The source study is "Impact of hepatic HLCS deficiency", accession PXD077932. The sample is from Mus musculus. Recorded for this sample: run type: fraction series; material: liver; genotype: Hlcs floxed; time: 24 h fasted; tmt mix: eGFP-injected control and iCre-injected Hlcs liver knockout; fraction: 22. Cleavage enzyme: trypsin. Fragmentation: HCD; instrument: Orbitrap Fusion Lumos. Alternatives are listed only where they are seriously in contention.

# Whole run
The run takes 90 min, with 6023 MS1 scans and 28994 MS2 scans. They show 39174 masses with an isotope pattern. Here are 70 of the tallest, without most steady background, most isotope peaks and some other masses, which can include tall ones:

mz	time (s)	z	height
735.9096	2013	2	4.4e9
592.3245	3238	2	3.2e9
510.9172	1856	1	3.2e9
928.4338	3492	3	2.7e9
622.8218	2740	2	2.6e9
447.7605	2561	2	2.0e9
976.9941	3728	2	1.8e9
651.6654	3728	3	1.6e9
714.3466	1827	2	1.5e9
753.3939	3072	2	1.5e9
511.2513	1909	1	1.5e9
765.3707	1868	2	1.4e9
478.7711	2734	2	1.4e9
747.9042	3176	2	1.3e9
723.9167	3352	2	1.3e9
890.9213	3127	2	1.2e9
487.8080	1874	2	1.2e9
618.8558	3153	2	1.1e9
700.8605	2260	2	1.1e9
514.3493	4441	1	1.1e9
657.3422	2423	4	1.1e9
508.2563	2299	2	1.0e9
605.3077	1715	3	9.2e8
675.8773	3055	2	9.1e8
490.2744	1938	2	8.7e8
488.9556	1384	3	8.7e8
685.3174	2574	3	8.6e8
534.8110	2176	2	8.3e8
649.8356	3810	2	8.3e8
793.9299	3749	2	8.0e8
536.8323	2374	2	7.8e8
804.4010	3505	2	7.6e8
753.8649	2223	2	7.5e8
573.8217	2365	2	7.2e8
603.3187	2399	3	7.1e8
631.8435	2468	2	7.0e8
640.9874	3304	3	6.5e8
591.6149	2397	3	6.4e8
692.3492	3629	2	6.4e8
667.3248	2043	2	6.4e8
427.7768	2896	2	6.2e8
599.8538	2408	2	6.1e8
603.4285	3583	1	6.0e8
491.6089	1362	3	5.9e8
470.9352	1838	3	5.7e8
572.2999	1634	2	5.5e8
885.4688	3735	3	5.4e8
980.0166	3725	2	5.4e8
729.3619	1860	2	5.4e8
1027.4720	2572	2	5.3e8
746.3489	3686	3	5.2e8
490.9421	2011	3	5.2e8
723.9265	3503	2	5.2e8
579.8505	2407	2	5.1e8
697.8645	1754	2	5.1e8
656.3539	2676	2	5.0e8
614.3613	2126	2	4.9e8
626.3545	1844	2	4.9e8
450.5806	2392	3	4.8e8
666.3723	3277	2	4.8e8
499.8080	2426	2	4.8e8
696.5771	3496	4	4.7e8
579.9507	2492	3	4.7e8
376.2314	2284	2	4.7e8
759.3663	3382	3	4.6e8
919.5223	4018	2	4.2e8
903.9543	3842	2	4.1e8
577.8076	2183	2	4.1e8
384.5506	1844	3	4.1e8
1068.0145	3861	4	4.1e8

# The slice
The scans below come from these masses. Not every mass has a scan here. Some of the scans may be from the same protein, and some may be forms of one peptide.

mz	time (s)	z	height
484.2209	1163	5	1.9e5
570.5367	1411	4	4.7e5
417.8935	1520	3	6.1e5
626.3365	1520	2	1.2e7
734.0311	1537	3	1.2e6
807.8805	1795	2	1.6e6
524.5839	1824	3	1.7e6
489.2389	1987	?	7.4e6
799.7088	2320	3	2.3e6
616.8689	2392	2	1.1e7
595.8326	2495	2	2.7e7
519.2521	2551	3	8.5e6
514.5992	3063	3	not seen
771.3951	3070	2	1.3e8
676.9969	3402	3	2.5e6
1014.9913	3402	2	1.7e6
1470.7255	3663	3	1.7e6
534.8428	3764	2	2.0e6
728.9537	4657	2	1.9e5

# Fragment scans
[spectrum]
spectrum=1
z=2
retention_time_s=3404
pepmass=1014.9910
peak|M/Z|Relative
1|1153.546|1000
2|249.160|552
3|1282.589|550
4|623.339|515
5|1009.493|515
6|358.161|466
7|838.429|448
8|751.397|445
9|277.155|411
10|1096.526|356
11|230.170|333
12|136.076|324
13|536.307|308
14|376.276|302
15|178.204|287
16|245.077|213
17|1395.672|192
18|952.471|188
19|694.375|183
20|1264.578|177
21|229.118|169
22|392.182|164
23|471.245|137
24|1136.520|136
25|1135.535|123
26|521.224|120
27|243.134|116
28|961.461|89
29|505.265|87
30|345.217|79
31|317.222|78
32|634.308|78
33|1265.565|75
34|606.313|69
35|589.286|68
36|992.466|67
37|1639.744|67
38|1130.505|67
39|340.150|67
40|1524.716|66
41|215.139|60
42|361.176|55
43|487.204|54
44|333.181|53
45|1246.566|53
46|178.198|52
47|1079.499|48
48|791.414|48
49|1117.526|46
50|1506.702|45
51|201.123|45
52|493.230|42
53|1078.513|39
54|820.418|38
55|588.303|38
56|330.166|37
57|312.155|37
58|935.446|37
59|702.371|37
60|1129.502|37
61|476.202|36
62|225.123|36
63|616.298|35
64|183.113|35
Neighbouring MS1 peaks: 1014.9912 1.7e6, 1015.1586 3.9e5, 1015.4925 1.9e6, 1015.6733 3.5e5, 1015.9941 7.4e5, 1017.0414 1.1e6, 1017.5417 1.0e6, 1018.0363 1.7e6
Annotated peaks: 376.276 -> y1+, 536.307 -> y2+, 623.339 -> y3+, 694.375 -> y4+, 751.397 -> y5+, 838.429 -> y6+, 952.471 -> y7+, 1009.493 -> y8+, 1096.526 -> y9+, 1153.546 -> y10+, 1282.589 -> y11+, 1395.672 -> y12+, 1524.716 -> y13+, 1639.744 -> y14+, 277.155 -> b2+, 505.265 -> b4+, 634.308 -> b5+, 606.313 -> y3-NH3+, 820.418 -> y6-H2O+, 935.446 -> y7-NH3+, 992.466 -> y8-NH3+, 1078.513 -> y9-H2O+, 1079.499 -> y9-NH3+, 1135.535 -> y10-H2O+, 1136.520 -> y10-NH3+, 1264.578 -> y11-H2O+, 1265.565 -> y11-NH3+, 1506.702 -> y13-H2O+, 616.298 -> b5-H2O+, 249.160 -> a2+, 201.123 -> int LD-CO, 215.139 -> int EL-CO, 225.123 -> int EL-H2O, 229.118 -> int LD, 243.134 -> int EL, 245.077 -> int DE, 340.150 -> int LDE-H2O, 358.161 -> int LDE, 392.182 -> int YLD, 471.245 -> int LDEL, 487.204 -> int DELE, 521.224 -> int YLDE, 136.076 -> imm Y, 230.170 -> whole tag
Assignment: LYLDELEGSGNSGASC[+57.0215]K[+229.1629]
ID confidence: confident, 99%
Alternative assignments: -
Protein: Golgi-associated PDZ and coiled-coil motif-containing protein (Gopc, Q8BH60)

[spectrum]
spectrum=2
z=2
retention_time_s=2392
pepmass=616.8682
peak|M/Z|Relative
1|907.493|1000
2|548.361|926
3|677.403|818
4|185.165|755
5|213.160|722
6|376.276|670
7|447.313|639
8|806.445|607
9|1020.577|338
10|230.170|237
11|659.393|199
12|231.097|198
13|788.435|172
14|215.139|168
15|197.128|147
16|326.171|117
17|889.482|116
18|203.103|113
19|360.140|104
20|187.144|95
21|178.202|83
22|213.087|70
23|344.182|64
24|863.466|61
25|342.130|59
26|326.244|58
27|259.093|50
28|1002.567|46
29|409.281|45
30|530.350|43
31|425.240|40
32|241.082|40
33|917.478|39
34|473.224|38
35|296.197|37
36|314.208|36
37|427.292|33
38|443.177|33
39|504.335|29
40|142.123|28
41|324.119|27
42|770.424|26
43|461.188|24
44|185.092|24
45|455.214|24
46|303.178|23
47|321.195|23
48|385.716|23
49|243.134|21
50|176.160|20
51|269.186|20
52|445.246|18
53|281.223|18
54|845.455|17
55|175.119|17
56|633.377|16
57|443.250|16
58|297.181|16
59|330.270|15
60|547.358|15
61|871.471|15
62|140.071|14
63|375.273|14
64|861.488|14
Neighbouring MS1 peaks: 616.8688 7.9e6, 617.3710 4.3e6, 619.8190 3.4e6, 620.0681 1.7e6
Annotated peaks: 376.276 -> y1+, 447.313 -> y2+, 548.361 -> y3+, 677.403 -> y4+, 806.445 -> y5+, 907.493 -> y6+, 1020.577 -> y7+, 213.160 -> b2+, 326.244 -> b3+, 427.292 -> b4+, 530.350 -> y3-H2O+, 659.393 -> y4-H2O+, 788.435 -> y5-H2O+, 889.482 -> y6-H2O+, 445.246 -> y6-H2O++, 1002.567 -> y7-H2O+, 409.281 -> b4-H2O+, 185.165 -> a2+, 187.144 -> int IT-CO, 197.128 -> int IT-H2O, 203.103 -> int TE-CO, 213.087 -> int TE-H2O, 215.139 -> int IT, 231.097 -> int TE, 241.082 -> int EE-H2O, 259.093 -> int EE, 296.197 -> int VIT-H2O, 314.208 -> int VIT, 326.171 -> int ITE-H2O, 342.130 -> int TEE-H2O, 344.182 -> int ITE, 360.140 -> int TEE, 443.250 -> int VITE, 461.188 -> int TEET, 473.224 -> int ITEE, 230.170 -> whole tag
Assignment: LVITEETAK[+229.1629]
ID confidence: confident, 99%
Alternative assignments: -
Protein: Phenylalanine--tRNA ligase beta subunit (Farsb, Q9WUA2)

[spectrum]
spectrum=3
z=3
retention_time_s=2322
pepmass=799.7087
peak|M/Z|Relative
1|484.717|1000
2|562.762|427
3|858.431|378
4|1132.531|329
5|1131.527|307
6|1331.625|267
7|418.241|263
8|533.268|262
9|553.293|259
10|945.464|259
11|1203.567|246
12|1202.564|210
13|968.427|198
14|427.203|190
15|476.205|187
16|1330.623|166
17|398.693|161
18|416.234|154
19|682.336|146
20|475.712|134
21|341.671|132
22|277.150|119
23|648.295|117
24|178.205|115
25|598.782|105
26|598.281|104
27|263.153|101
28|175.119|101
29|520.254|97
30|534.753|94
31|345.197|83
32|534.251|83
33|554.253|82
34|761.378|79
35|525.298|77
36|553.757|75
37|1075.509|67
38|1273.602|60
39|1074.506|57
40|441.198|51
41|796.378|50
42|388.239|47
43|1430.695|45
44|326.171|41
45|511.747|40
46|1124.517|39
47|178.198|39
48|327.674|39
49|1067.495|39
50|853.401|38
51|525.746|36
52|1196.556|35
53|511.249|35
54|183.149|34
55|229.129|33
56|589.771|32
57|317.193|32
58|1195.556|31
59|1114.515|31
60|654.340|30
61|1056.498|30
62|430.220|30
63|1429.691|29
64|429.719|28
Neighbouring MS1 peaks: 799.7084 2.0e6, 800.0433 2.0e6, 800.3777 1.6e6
Annotated peaks: 175.119 -> y1+, 317.193 -> y3+, 418.241 -> y4+, 533.268 -> y5+, 648.295 -> y6+, 761.378 -> y7+, 858.431 -> y8+, 429.719 -> y8++, 945.464 -> y9+, 1074.506 -> y10+, 1131.527 -> y11+, 1202.564 -> y12+, 1273.602 -> y13+, 1330.623 -> y14+, 1429.691 -> y15+, 345.197 -> b1+, 416.234 -> b2+, 553.293 -> b3+, 277.150 -> b3++, 682.336 -> b4+, 341.671 -> b4++, 796.378 -> b5+, 398.693 -> b5++, 853.401 -> b6+, 427.203 -> b6++, 968.427 -> b7+, 484.717 -> b7++, 1067.495 -> b8+, 534.251 -> b8++, 1124.517 -> b9+, 562.762 -> b9++, 1195.556 -> b10+, 598.281 -> b10++, 229.129 -> y2-NH3+, 1056.498 -> y10-H2O+, 475.712 -> b7-H2O++, 476.205 -> b7-NH3++, 553.757 -> b9-H2O++, 554.253 -> b9-NH3++, 589.771 -> b10-NH3++, 388.239 -> a2+, 525.298 -> a3+, 654.340 -> a4+, 326.171 -> int PLD, 441.198 -> int PLDD, 430.220 -> y8++ 13C, 534.753 -> b8++ 13C, 598.782 -> b10++ 13C, 1075.509 -> y10+ 13C, 1132.531 -> y11+ 13C, 1196.556 -> b10+ 13C, 1203.567 -> y12+ 13C, 1331.625 -> y14+ 13C, 1430.695 -> y15+ 13C
Assignment: [+229.1629]-DAHENGDVGAAGESPLDDTAAR
ID confidence: confident, 99%
Alternative assignments: -
Protein: Golgi-associated PDZ and coiled-coil motif-containing protein (Gopc, Q8BH60)

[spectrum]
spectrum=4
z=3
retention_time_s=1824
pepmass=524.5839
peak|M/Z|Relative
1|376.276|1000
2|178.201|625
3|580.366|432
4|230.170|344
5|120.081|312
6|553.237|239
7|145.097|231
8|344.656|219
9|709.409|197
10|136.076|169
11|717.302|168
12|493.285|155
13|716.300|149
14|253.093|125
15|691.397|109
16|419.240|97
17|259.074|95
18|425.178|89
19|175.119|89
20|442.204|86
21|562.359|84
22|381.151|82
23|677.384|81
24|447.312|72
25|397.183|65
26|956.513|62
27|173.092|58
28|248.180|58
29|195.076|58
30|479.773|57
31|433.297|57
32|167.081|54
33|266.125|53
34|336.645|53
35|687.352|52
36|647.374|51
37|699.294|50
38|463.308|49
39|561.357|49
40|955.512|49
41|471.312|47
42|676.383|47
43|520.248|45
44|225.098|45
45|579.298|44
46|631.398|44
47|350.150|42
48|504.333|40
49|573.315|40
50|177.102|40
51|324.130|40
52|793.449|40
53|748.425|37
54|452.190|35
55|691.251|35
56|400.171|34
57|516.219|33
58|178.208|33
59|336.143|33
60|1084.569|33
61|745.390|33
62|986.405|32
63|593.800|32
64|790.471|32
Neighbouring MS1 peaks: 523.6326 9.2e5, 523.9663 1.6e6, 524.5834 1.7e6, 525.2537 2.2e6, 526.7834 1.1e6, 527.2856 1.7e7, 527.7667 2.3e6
Annotated peaks: 376.276 -> y1+, 580.366 -> y3+, 709.409 -> y4+, 173.092 -> b2+, 425.178 -> b4+, 553.237 -> b5+, 716.300 -> b6+, 562.359 -> y3-H2O+, 691.397 -> y4-H2O+, 955.512 -> y6-CH4SO+, 145.097 -> a2+, 397.183 -> a4+, 225.098 -> int DH-CO, 253.093 -> int DH, 266.125 -> int HQ, 324.130 -> int ADH, 381.151 -> int DHQ, 452.190 -> int ADHQ, 120.081 -> imm F, 136.076 -> imm Y, 230.170 -> whole tag
Assignment: TADHQYM[+15.9949]EGFK[+229.1629]
ID confidence: confident, 99%
Alternative assignments: -
Protein: Hsp90 co-chaperone Cdc37 (Cdc37, Q61081)

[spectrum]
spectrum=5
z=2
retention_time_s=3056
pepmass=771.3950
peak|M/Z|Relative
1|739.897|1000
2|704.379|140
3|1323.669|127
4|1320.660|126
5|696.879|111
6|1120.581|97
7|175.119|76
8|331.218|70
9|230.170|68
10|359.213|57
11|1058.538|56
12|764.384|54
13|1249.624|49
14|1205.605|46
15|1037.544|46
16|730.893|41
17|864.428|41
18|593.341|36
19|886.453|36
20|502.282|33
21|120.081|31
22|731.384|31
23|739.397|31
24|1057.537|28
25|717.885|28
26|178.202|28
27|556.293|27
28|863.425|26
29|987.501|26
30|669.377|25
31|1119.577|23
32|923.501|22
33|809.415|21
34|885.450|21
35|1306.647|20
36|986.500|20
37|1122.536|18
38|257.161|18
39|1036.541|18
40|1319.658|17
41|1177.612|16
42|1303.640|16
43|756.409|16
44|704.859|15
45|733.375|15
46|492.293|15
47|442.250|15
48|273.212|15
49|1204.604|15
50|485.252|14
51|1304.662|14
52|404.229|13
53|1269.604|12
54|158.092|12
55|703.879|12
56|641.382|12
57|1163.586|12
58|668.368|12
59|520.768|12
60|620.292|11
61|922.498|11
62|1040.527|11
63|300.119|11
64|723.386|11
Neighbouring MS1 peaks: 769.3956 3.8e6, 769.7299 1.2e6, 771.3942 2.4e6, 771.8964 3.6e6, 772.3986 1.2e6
Annotated peaks: 175.119 -> y1+, 492.293 -> y4+, 593.341 -> y5+, 809.415 -> y7+, 922.498 -> y8+, 1036.541 -> y9+, 359.213 -> b1+, 620.292 -> b3+, 733.375 -> b4+, 158.092 -> y1-NH3+, 257.161 -> y2-NH3+, 404.229 -> y3-NH3+, 704.379 -> y6-H2O+, 1119.577 -> y10-CH4SO+, 442.250 -> b2-CH4SO+, 556.293 -> b3-CH4SO+, 669.377 -> b4-CH4SO+, 756.409 -> b5-CH4SO+, 885.450 -> b6-CH4SO+, 986.500 -> b7-CH4SO+, 1057.537 -> b8-CH4SO+, 1204.604 -> b9-CH4SO+, 331.218 -> a1+, 739.397 -> p-CH4SO++, 120.081 -> imm F, 230.170 -> whole tag
Assignment: [+229.1629]-EM[+15.9949]NLSETAFVR
ID confidence: confident, 99%
Alternative assignments: -
Protein: Phenazine biosynthesis-like domain-containing protein 2 (Pbld2, Q9CXN7)

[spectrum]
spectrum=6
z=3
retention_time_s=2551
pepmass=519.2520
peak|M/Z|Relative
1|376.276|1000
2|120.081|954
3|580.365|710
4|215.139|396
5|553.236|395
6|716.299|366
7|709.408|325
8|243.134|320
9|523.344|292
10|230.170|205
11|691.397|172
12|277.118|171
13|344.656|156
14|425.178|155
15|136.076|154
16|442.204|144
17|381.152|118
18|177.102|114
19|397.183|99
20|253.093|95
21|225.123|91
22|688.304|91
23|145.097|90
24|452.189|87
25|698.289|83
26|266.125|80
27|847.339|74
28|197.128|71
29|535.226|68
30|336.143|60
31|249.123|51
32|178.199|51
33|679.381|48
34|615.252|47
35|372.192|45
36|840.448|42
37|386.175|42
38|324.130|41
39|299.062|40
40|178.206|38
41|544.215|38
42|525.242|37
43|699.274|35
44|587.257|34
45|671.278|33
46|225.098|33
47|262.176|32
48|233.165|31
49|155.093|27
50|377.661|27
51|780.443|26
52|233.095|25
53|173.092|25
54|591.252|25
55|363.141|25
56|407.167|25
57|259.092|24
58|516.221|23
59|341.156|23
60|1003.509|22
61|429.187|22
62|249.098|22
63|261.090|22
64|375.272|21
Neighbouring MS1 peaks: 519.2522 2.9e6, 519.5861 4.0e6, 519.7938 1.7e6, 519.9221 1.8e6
Relative to scan 4, this peptide measures about 16.00 Da lighter. Recurring here: scan 4's b2+, b4+, b5+, b6+, y1+, y3+ and y4+.
Annotated peaks: 376.276 -> y1+, 523.344 -> y2+, 262.176 -> y2++, 580.365 -> y3+, 709.408 -> y4+, 840.448 -> y5+, 1003.509 -> y6+, 173.092 -> b2+, 425.178 -> b4+, 553.236 -> b5+, 277.118 -> b5++, 716.299 -> b6+, 847.339 -> b7+, 691.397 -> y4-H2O+, 407.167 -> b4-H2O+, 535.226 -> b5-H2O+, 698.289 -> b6-H2O+, 699.274 -> b6-NH3+, 145.097 -> a2+, 397.183 -> a4+, 525.242 -> a5+, 688.304 -> a6+, 225.098 -> int DH-CO, 233.095 -> int ME-CO, 253.093 -> int DH, 261.090 -> int ME, 266.125 -> int HQ, 324.130 -> int ADH, 381.152 -> int DHQ, 429.187 -> int HQY, 452.189 -> int ADHQ, 544.215 -> int DHQY, 120.081 -> imm F, 136.076 -> imm Y, 230.170 -> whole tag
Assignment: TADHQYMEGFK[+229.1629]
ID confidence: confident, 99%
Alternative assignments: -
Protein: Hsp90 co-chaperone Cdc37 (Cdc37, Q61081)

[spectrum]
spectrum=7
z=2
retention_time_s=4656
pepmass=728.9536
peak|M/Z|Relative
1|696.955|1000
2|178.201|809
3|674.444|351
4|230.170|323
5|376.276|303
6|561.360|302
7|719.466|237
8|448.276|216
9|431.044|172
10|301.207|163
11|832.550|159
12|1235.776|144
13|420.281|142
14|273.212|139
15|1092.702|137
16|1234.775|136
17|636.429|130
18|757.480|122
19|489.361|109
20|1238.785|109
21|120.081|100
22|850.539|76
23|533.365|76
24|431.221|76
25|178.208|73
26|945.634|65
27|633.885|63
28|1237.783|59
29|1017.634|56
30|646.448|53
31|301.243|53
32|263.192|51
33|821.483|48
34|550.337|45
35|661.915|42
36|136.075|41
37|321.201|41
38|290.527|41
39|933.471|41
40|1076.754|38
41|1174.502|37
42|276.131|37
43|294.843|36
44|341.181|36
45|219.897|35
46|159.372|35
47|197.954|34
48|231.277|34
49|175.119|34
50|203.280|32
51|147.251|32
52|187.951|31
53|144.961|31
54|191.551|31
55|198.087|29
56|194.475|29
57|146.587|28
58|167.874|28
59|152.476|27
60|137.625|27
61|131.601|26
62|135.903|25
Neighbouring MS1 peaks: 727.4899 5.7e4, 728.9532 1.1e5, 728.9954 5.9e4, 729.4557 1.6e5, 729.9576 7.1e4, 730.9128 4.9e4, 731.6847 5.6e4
Annotated peaks: 376.276 -> y1+, 489.361 -> y2+, 636.429 -> y3+, 301.207 -> b1+, 448.276 -> b2+, 561.360 -> b3+, 674.444 -> b4+, 821.483 -> b5+, 719.466 -> y4-CH4SO+, 832.550 -> y5-CH4SO+, 945.634 -> y6-CH4SO+, 1092.702 -> y7-CH4SO+, 757.480 -> b5-CH4SO+, 1017.634 -> b7-CH4SO+, 273.212 -> a1+, 420.281 -> a2+, 533.365 -> a3+, 646.448 -> a4+, 696.955 -> p-CH4SO++, 120.081 -> imm F, 230.170 -> whole tag
Assignment: [+229.1629]-AFLLM[+15.9949]FIK[+229.1629]
ID confidence: confident, 99%
Alternative assignments: -
Protein: Lipopolysaccharide-responsive and beige-like anchor protein (Lrba, Q9ESE1)

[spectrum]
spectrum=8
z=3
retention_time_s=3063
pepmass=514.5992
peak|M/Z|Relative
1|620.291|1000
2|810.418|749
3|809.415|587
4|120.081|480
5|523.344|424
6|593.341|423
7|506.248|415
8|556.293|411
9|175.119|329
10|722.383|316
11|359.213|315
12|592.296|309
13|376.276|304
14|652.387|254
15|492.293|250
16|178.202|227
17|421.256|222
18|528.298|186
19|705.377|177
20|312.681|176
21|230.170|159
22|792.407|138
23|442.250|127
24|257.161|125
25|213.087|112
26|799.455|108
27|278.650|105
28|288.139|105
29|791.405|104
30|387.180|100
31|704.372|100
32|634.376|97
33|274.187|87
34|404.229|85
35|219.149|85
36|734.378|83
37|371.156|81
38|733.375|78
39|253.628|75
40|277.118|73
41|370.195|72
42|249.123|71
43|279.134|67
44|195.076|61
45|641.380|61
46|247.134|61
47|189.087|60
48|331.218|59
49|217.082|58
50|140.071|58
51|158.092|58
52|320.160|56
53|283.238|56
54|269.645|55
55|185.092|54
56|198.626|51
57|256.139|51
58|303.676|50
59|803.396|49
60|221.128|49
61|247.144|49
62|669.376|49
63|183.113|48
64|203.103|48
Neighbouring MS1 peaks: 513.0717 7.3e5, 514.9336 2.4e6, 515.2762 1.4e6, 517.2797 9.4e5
The same neutral mass as scan 5, in a different charge state and at about the same time. The peaks in common include that scan's b1+, b3+, b4+, y1+, y4+, y5+ and y7+.
Annotated peaks: 175.119 -> y1+, 274.187 -> y2+, 421.256 -> y3+, 492.293 -> y4+, 593.341 -> y5+, 722.383 -> y6+, 809.415 -> y7+, 592.296 -> y10++, 359.213 -> b1+, 506.248 -> b2+, 620.291 -> b3+, 733.375 -> b4+, 158.092 -> y1-NH3+, 257.161 -> y2-NH3+, 404.229 -> y3-NH3+, 704.372 -> y6-H2O+, 791.405 -> y7-H2O+, 442.250 -> b2-CH4SO+, 556.293 -> b3-CH4SO+, 669.376 -> b4-CH4SO+, 331.218 -> a1+, 705.377 -> a4+, 189.087 -> int SE-CO, 217.082 -> int SE, 219.149 -> int FV-CO, 247.144 -> int FV, 320.160 -> int TAF, 120.081 -> imm F, 230.170 -> whole tag
Assignment: [+229.1629]-EM[+15.9949]NLSETAFVR
ID confidence: confident, 99%
Alternative assignments: -
Protein: Phenazine biosynthesis-like domain-containing protein 2 (Pbld2, Q9CXN7)

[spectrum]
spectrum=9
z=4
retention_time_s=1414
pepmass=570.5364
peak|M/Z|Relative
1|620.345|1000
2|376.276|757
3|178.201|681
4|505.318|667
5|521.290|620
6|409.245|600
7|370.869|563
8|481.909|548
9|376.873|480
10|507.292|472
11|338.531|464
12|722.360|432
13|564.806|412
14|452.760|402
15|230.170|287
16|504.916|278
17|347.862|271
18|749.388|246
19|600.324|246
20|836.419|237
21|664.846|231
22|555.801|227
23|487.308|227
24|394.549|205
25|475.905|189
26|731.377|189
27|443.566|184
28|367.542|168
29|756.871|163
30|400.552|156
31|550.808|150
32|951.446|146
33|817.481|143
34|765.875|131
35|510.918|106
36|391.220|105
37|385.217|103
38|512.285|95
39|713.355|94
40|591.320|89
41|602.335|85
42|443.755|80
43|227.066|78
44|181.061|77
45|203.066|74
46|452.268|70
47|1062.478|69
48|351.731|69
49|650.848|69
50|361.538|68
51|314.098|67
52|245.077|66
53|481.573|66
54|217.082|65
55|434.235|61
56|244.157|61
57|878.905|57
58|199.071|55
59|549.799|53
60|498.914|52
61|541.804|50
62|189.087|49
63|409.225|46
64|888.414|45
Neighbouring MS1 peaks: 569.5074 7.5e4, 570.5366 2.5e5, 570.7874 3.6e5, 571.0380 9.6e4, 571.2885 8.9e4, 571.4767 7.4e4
Annotated peaks: 376.276 -> y1+, 505.318 -> y2+, 620.345 -> y3+, 749.388 -> y4+, 836.419 -> y5+, 951.446 -> y6+, 351.731 -> b2++, 817.481 -> b3+, 409.245 -> b3++, 452.760 -> b4++, 521.290 -> b5++, 347.862 -> b5+++, 564.806 -> b6++, 376.873 -> b6+++, 600.324 -> b7++, 400.552 -> b7+++, 664.846 -> b8++, 443.566 -> b8+++, 722.360 -> b9++, 481.909 -> b9+++, 765.875 -> b10++, 510.918 -> b10+++, 487.308 -> y2-H2O+, 244.157 -> y2-H2O++, 602.335 -> y3-H2O+, 731.377 -> y4-H2O+, 1062.478 -> y7-H2O+, 443.755 -> b4-H2O++, 512.285 -> b5-H2O++, 555.801 -> b6-H2O++, 591.320 -> b7-H2O++, 713.355 -> b9-H2O++, 756.871 -> b10-H2O++, 878.905 -> b12-H2O++, 189.087 -> int SE-CO, 199.071 -> int SE-H2O, 203.066 -> int DS, 217.082 -> int SE, 227.066 -> int ED-H2O, 245.077 -> int ED, 230.170 -> whole tag
Assignment: [+229.1629]-K[+229.1629]DDSHSAEDSEDEK[+229.1629]
ID confidence: confident, 99%
Alternative assignments: -
Protein: Nuclear ubiquitous casein and cyclin-dependent kinase substrate 1 (Nucks1, Q80XU3)

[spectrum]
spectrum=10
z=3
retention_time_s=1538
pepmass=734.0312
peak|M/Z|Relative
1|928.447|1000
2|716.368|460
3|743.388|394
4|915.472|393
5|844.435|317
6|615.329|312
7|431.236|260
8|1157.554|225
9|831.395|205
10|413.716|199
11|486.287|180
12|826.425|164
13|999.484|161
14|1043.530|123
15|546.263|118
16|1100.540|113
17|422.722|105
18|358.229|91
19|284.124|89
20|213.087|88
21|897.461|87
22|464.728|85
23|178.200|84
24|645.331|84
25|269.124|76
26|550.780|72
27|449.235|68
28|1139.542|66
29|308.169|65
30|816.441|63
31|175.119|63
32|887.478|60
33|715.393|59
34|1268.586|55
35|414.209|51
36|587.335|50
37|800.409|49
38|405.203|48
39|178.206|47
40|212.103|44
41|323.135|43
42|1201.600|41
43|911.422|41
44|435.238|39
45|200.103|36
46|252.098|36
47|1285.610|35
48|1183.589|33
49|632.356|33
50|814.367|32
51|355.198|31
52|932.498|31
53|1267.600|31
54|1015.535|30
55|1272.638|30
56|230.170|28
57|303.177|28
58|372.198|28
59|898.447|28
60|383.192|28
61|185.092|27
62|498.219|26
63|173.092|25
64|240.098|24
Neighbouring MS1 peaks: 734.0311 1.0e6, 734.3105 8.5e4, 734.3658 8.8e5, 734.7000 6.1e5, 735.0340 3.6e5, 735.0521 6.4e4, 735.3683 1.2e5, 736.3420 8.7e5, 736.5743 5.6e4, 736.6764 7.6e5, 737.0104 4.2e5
Annotated peaks: 175.119 -> y1+, 303.177 -> y2+, 431.236 -> y3+, 546.263 -> y4+, 645.331 -> y5+, 716.368 -> y6+, 831.395 -> y7+, 928.447 -> y8+, 464.728 -> y8++, 999.484 -> y9+, 1157.554 -> y11+, 1285.610 -> y12+, 358.229 -> b1+, 486.287 -> b2+, 615.329 -> b3+, 743.388 -> b4+, 844.435 -> b5+, 915.472 -> b6+, 1043.530 -> b7+, 1201.600 -> b9+, 1272.638 -> b10+, 414.209 -> y3-NH3+, 814.367 -> y7-NH3+, 911.422 -> y8-NH3+, 1139.542 -> y11-H2O+, 1267.600 -> y12-H2O+, 1268.586 -> y12-NH3+, 826.425 -> b5-H2O+, 897.461 -> b6-H2O+, 898.447 -> b6-NH3+, 1183.589 -> b9-H2O+, 587.335 -> a3+, 715.393 -> a4+, 816.441 -> a5+, 887.478 -> a6+, 1015.535 -> a7+, 1100.540 -> p++, 173.092 -> int TA, 185.092 -> int PD-CO, 200.103 -> int AQ, 213.087 -> int PD, 284.124 -> int APD, 383.192 -> int PDAV, 498.219 -> int PDAVD, 230.170 -> whole tag
Assignment: [+229.1629]-QQEQTAQGTAPDAVDQQR
ID confidence: confident, 99%
Alternative assignments: -
Protein: Lipopolysaccharide-responsive and beige-like anchor protein (Lrba, Q9ESE1)

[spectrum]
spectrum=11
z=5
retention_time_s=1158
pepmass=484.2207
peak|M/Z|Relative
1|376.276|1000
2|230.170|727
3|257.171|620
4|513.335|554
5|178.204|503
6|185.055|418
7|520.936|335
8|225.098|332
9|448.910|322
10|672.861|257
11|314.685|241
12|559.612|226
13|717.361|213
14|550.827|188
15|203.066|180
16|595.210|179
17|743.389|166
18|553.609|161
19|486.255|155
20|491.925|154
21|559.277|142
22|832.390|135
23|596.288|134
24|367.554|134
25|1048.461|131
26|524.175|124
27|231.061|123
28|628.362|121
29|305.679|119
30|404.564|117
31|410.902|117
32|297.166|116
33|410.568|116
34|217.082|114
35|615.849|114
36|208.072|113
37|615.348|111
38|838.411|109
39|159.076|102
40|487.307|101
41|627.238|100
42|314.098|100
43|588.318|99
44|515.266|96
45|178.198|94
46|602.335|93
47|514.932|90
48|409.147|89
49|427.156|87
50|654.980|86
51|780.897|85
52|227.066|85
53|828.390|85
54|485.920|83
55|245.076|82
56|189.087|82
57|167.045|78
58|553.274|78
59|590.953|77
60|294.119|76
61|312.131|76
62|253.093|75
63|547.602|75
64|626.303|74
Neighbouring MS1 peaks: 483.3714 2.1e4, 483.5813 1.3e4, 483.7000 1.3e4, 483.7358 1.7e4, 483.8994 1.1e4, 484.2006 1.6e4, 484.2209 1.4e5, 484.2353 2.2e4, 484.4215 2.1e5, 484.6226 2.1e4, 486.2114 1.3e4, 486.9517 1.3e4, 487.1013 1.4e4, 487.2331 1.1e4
Annotated peaks: 376.276 -> y1+, 513.335 -> y2+, 257.171 -> y2++, 628.362 -> y3+, 314.685 -> y3++, 743.389 -> y4+, 550.827 -> y5++, 367.554 -> y5+++, 615.348 -> y6++, 410.568 -> y6+++, 672.861 -> y7++, 448.910 -> y7+++, 491.925 -> y8+++, 780.897 -> y9++, 520.936 -> y9+++, 838.411 -> y10++, 559.277 -> y10+++, 654.980 -> y13+++, 231.061 -> b2+, 305.679 -> y3-H2O++, 524.175 -> b5-H2O+, 595.210 -> b6-H2O+, 203.066 -> a2+, 159.076 -> int SA, 189.087 -> int SE-CO, 217.082 -> int SE, 225.098 -> int SH, 227.066 -> int ED-H2O, 245.076 -> int ED, 253.093 -> int DH, 294.119 -> int SHS-H2O, 312.131 -> int SHS, 427.156 -> int DSHS, 487.307 -> int EK[+229.1629], 588.318 -> int K[+229.1629]DD, 602.335 -> int DEK[+229.1629], 717.361 -> int DEK[+229.1629]D, 230.170 -> whole tag, 410.902 -> y6+++ 13C, 559.612 -> y10+++ 13C, 615.849 -> y6++ 13C
Assignment: DDSHSAEDSEDEK[+229.1629]DDHK[+229.1629]
ID confidence: confident, 99%
Alternative assignments: -
Protein: Nuclear ubiquitous casein and cyclin-dependent kinase substrate 1 (Nucks1, Q80XU3)

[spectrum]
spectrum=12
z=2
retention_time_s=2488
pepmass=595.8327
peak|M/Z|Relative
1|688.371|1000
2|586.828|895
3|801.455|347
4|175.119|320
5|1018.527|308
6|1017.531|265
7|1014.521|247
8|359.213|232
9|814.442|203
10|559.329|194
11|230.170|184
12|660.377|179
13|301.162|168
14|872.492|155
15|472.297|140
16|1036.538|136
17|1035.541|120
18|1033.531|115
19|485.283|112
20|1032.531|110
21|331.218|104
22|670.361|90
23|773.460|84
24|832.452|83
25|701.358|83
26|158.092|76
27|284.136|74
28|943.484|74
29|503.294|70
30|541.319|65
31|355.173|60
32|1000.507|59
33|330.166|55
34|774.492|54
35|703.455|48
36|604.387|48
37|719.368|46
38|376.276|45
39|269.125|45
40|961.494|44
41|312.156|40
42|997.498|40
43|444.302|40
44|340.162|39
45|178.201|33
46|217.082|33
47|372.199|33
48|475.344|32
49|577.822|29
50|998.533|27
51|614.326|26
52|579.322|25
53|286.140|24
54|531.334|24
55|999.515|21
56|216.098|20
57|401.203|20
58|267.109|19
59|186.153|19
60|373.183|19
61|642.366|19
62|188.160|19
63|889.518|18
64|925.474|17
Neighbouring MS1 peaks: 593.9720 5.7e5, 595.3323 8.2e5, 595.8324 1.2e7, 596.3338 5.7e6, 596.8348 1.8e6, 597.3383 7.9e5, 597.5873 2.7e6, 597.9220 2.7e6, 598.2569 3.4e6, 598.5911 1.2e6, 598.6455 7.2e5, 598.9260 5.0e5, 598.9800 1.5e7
Annotated peaks: 175.119 -> y1+, 503.294 -> y4+, 719.368 -> y6+, 832.452 -> y7+, 359.213 -> b1+, 472.297 -> b2+, 559.329 -> b3+, 688.371 -> b4+, 158.092 -> y1-NH3+, 485.283 -> y4-H2O+, 614.326 -> y5-H2O+, 701.358 -> y6-H2O+, 814.442 -> y7-H2O+, 541.319 -> b3-H2O+, 670.361 -> b4-H2O+, 998.533 -> b7-H2O+, 999.515 -> b7-NH3+, 331.218 -> a1+, 444.302 -> a2+, 531.334 -> a3+, 660.377 -> a4+, 586.828 -> p-H2O++, 216.098 -> int SQ, 217.082 -> int SE, 312.156 -> int ISE-H2O, 330.166 -> int ISE, 230.170 -> whole tag
Assignment: [+229.1629]-EISESQLR
ID confidence: possible, 55%
Alternative assignments: -
Protein: Sperm flagellar protein 2 (Spef2, Q8C9J3), if the peptide is right

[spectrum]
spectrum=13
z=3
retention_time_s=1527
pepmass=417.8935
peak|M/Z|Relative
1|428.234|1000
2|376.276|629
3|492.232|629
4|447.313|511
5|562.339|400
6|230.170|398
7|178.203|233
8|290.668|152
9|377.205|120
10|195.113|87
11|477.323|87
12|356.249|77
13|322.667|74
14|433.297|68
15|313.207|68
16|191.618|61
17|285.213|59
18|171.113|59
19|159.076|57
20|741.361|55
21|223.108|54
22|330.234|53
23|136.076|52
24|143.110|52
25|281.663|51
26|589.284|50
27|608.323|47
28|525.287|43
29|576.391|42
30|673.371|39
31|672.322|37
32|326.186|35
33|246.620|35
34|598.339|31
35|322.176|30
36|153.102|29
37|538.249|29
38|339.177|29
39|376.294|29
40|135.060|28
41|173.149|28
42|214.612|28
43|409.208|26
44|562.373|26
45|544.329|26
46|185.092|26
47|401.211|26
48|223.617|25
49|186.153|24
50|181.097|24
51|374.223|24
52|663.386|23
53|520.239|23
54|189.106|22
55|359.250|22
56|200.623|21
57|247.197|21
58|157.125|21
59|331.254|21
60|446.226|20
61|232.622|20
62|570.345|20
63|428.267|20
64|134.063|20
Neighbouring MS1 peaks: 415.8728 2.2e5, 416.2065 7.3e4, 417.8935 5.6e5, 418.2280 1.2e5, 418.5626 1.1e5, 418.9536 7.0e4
Annotated peaks: 376.276 -> y1+, 447.313 -> y2+, 562.339 -> y3+, 663.386 -> y4+, 377.205 -> b1+, 492.232 -> b2+, 589.284 -> b3+, 359.250 -> y1-NH3+, 544.329 -> y3-H2O+, 428.234 -> b2-CH4SO+, 525.287 -> b3-CH4SO+, 672.322 -> b4-H2O+, 741.361 -> b5-CH4SO+, 230.170 -> whole tag
Assignment: [+229.1629]-M[+15.9949]DPTDAK[+229.1629]
ID confidence: confident, 99%
Alternative assignments: -
Protein: Hsp90 co-chaperone Cdc37 (Cdc37, Q61081)

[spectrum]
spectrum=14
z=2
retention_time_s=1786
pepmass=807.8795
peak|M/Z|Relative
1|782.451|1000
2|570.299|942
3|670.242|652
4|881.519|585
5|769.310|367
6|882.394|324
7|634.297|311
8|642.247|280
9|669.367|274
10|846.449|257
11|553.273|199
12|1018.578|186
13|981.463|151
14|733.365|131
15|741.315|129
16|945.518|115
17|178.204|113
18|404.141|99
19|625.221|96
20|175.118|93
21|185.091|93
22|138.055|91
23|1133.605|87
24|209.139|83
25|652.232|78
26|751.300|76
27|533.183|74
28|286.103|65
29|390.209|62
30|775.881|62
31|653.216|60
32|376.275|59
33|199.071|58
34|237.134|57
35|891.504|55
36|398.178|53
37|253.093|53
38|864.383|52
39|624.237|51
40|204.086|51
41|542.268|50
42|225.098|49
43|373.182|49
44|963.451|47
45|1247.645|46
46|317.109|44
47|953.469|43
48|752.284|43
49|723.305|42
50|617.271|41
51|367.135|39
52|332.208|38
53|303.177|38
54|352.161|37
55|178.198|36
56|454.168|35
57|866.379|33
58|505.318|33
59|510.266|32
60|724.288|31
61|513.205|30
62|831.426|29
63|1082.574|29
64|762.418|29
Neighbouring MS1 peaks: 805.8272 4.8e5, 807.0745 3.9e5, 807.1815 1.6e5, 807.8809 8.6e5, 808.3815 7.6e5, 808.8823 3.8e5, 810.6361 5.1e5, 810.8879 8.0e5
Annotated peaks: 175.118 -> y1+, 303.177 -> y2+, 390.209 -> y3+, 634.297 -> y5+, 733.365 -> y6+, 846.449 -> y7+, 945.518 -> y8+, 1082.574 -> y9+, 533.183 -> b5+, 670.242 -> b6+, 769.310 -> b7+, 882.394 -> b8+, 981.463 -> b9+, 373.182 -> y3-NH3+, 570.299 -> y5-CH4SO+, 617.271 -> y5-NH3+, 669.367 -> y6-CH4SO+, 782.451 -> y7-CH4SO+, 881.519 -> y8-CH4SO+, 1018.578 -> y9-CH4SO+, 1133.605 -> y10-CH4SO+, 1247.645 -> y11-CH4SO+, 199.071 -> b2-H2O+, 286.103 -> b3-H2O+, 652.232 -> b6-H2O+, 653.216 -> b6-NH3+, 751.300 -> b7-H2O+, 752.284 -> b7-NH3+, 864.383 -> b8-H2O+, 963.451 -> b9-H2O+, 642.247 -> a6+, 741.315 -> a7+, 953.469 -> a9+, 775.881 -> p-CH4SO++, 317.109 -> int SND, 352.161 -> int DHV, 367.135 -> int NDH, 404.141 -> int SSND, 454.168 -> int SNDH
Assignment: [+42.0106]-SSSNDHVLVPM[+15.9949]SQR
ID confidence: confident, 99%
Alternative assignments: -
Protein: Broad substrate specificity ATP-binding cassette transporter ABCG2 (Abcg2, Q7TMS5)

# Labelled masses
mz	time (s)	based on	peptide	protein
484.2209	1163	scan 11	DDSHSAEDSEDEK[+229.1629]DDHK[+229.1629]	Nucks1
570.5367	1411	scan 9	[+229.1629]-K[+229.1629]DDSHSAEDSEDEK[+229.1629]	Nucks1
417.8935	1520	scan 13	[+229.1629]-M[+15.9949]DPTDAK[+229.1629]	Cdc37
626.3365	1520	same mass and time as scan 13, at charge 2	[+229.1629]-M[+15.9949]DPTDAK[+229.1629]	Cdc37
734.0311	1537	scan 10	[+229.1629]-QQEQTAQGTAPDAVDQQR	Lrba
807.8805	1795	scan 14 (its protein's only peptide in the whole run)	[+42.0106]-SSSNDHVLVPM[+15.9949]SQR	Abcg2 (rests on one peptide)
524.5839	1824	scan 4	TADHQYM[+15.9949]EGFK[+229.1629]	Cdc37
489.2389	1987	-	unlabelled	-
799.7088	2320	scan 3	[+229.1629]-DAHENGDVGAAGESPLDDTAAR	Gopc
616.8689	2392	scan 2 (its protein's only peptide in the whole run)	LVITEETAK[+229.1629]	Farsb (rests on one peptide)
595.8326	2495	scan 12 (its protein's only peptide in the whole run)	[+229.1629]-EISESQLR (uncertain)	Spef2, if the peptide is right (rests on one peptide)
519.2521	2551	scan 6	TADHQYMEGFK[+229.1629]	Cdc37
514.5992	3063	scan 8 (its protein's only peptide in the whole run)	[+229.1629]-EM[+15.9949]NLSETAFVR	Pbld2 (rests on one peptide)
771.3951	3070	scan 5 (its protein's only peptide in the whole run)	[+229.1629]-EM[+15.9949]NLSETAFVR	Pbld2 (rests on one peptide)
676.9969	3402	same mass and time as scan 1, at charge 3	LYLDELEGSGNSGASC[+57.0215]K[+229.1629]	Gopc
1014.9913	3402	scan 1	LYLDELEGSGNSGASC[+57.0215]K[+229.1629]	Gopc
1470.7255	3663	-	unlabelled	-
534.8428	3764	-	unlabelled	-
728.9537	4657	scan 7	[+229.1629]-AFLLM[+15.9949]FIK[+229.1629]	Lrba

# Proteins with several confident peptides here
- Scans 1 and 3: 2 peptides of Golgi-associated PDZ and coiled-coil motif-containing protein (Gopc, Q8BH60). These scans cover residues 394-410 and 429-450 of its 463 residues.
- Scans 4, 6 and 13: 2 peptides of Hsp90 co-chaperone Cdc37 (Cdc37, Q61081). These scans cover residues 244-254 and 325-331 of its 379 residues.
- Scans 7 and 10: 2 peptides of Lipopolysaccharide-responsive and beige-like anchor protein (Lrba, Q9ESE1). These scans cover residues 656-663 and 1276-1293 of its 2856 residues.
- Scans 9 and 11: 2 peptides of Nuclear ubiquitous casein and cyclin-dependent kinase substrate 1 (Nucks1, Q80XU3). These scans cover residues 70-87 of its 234 residues.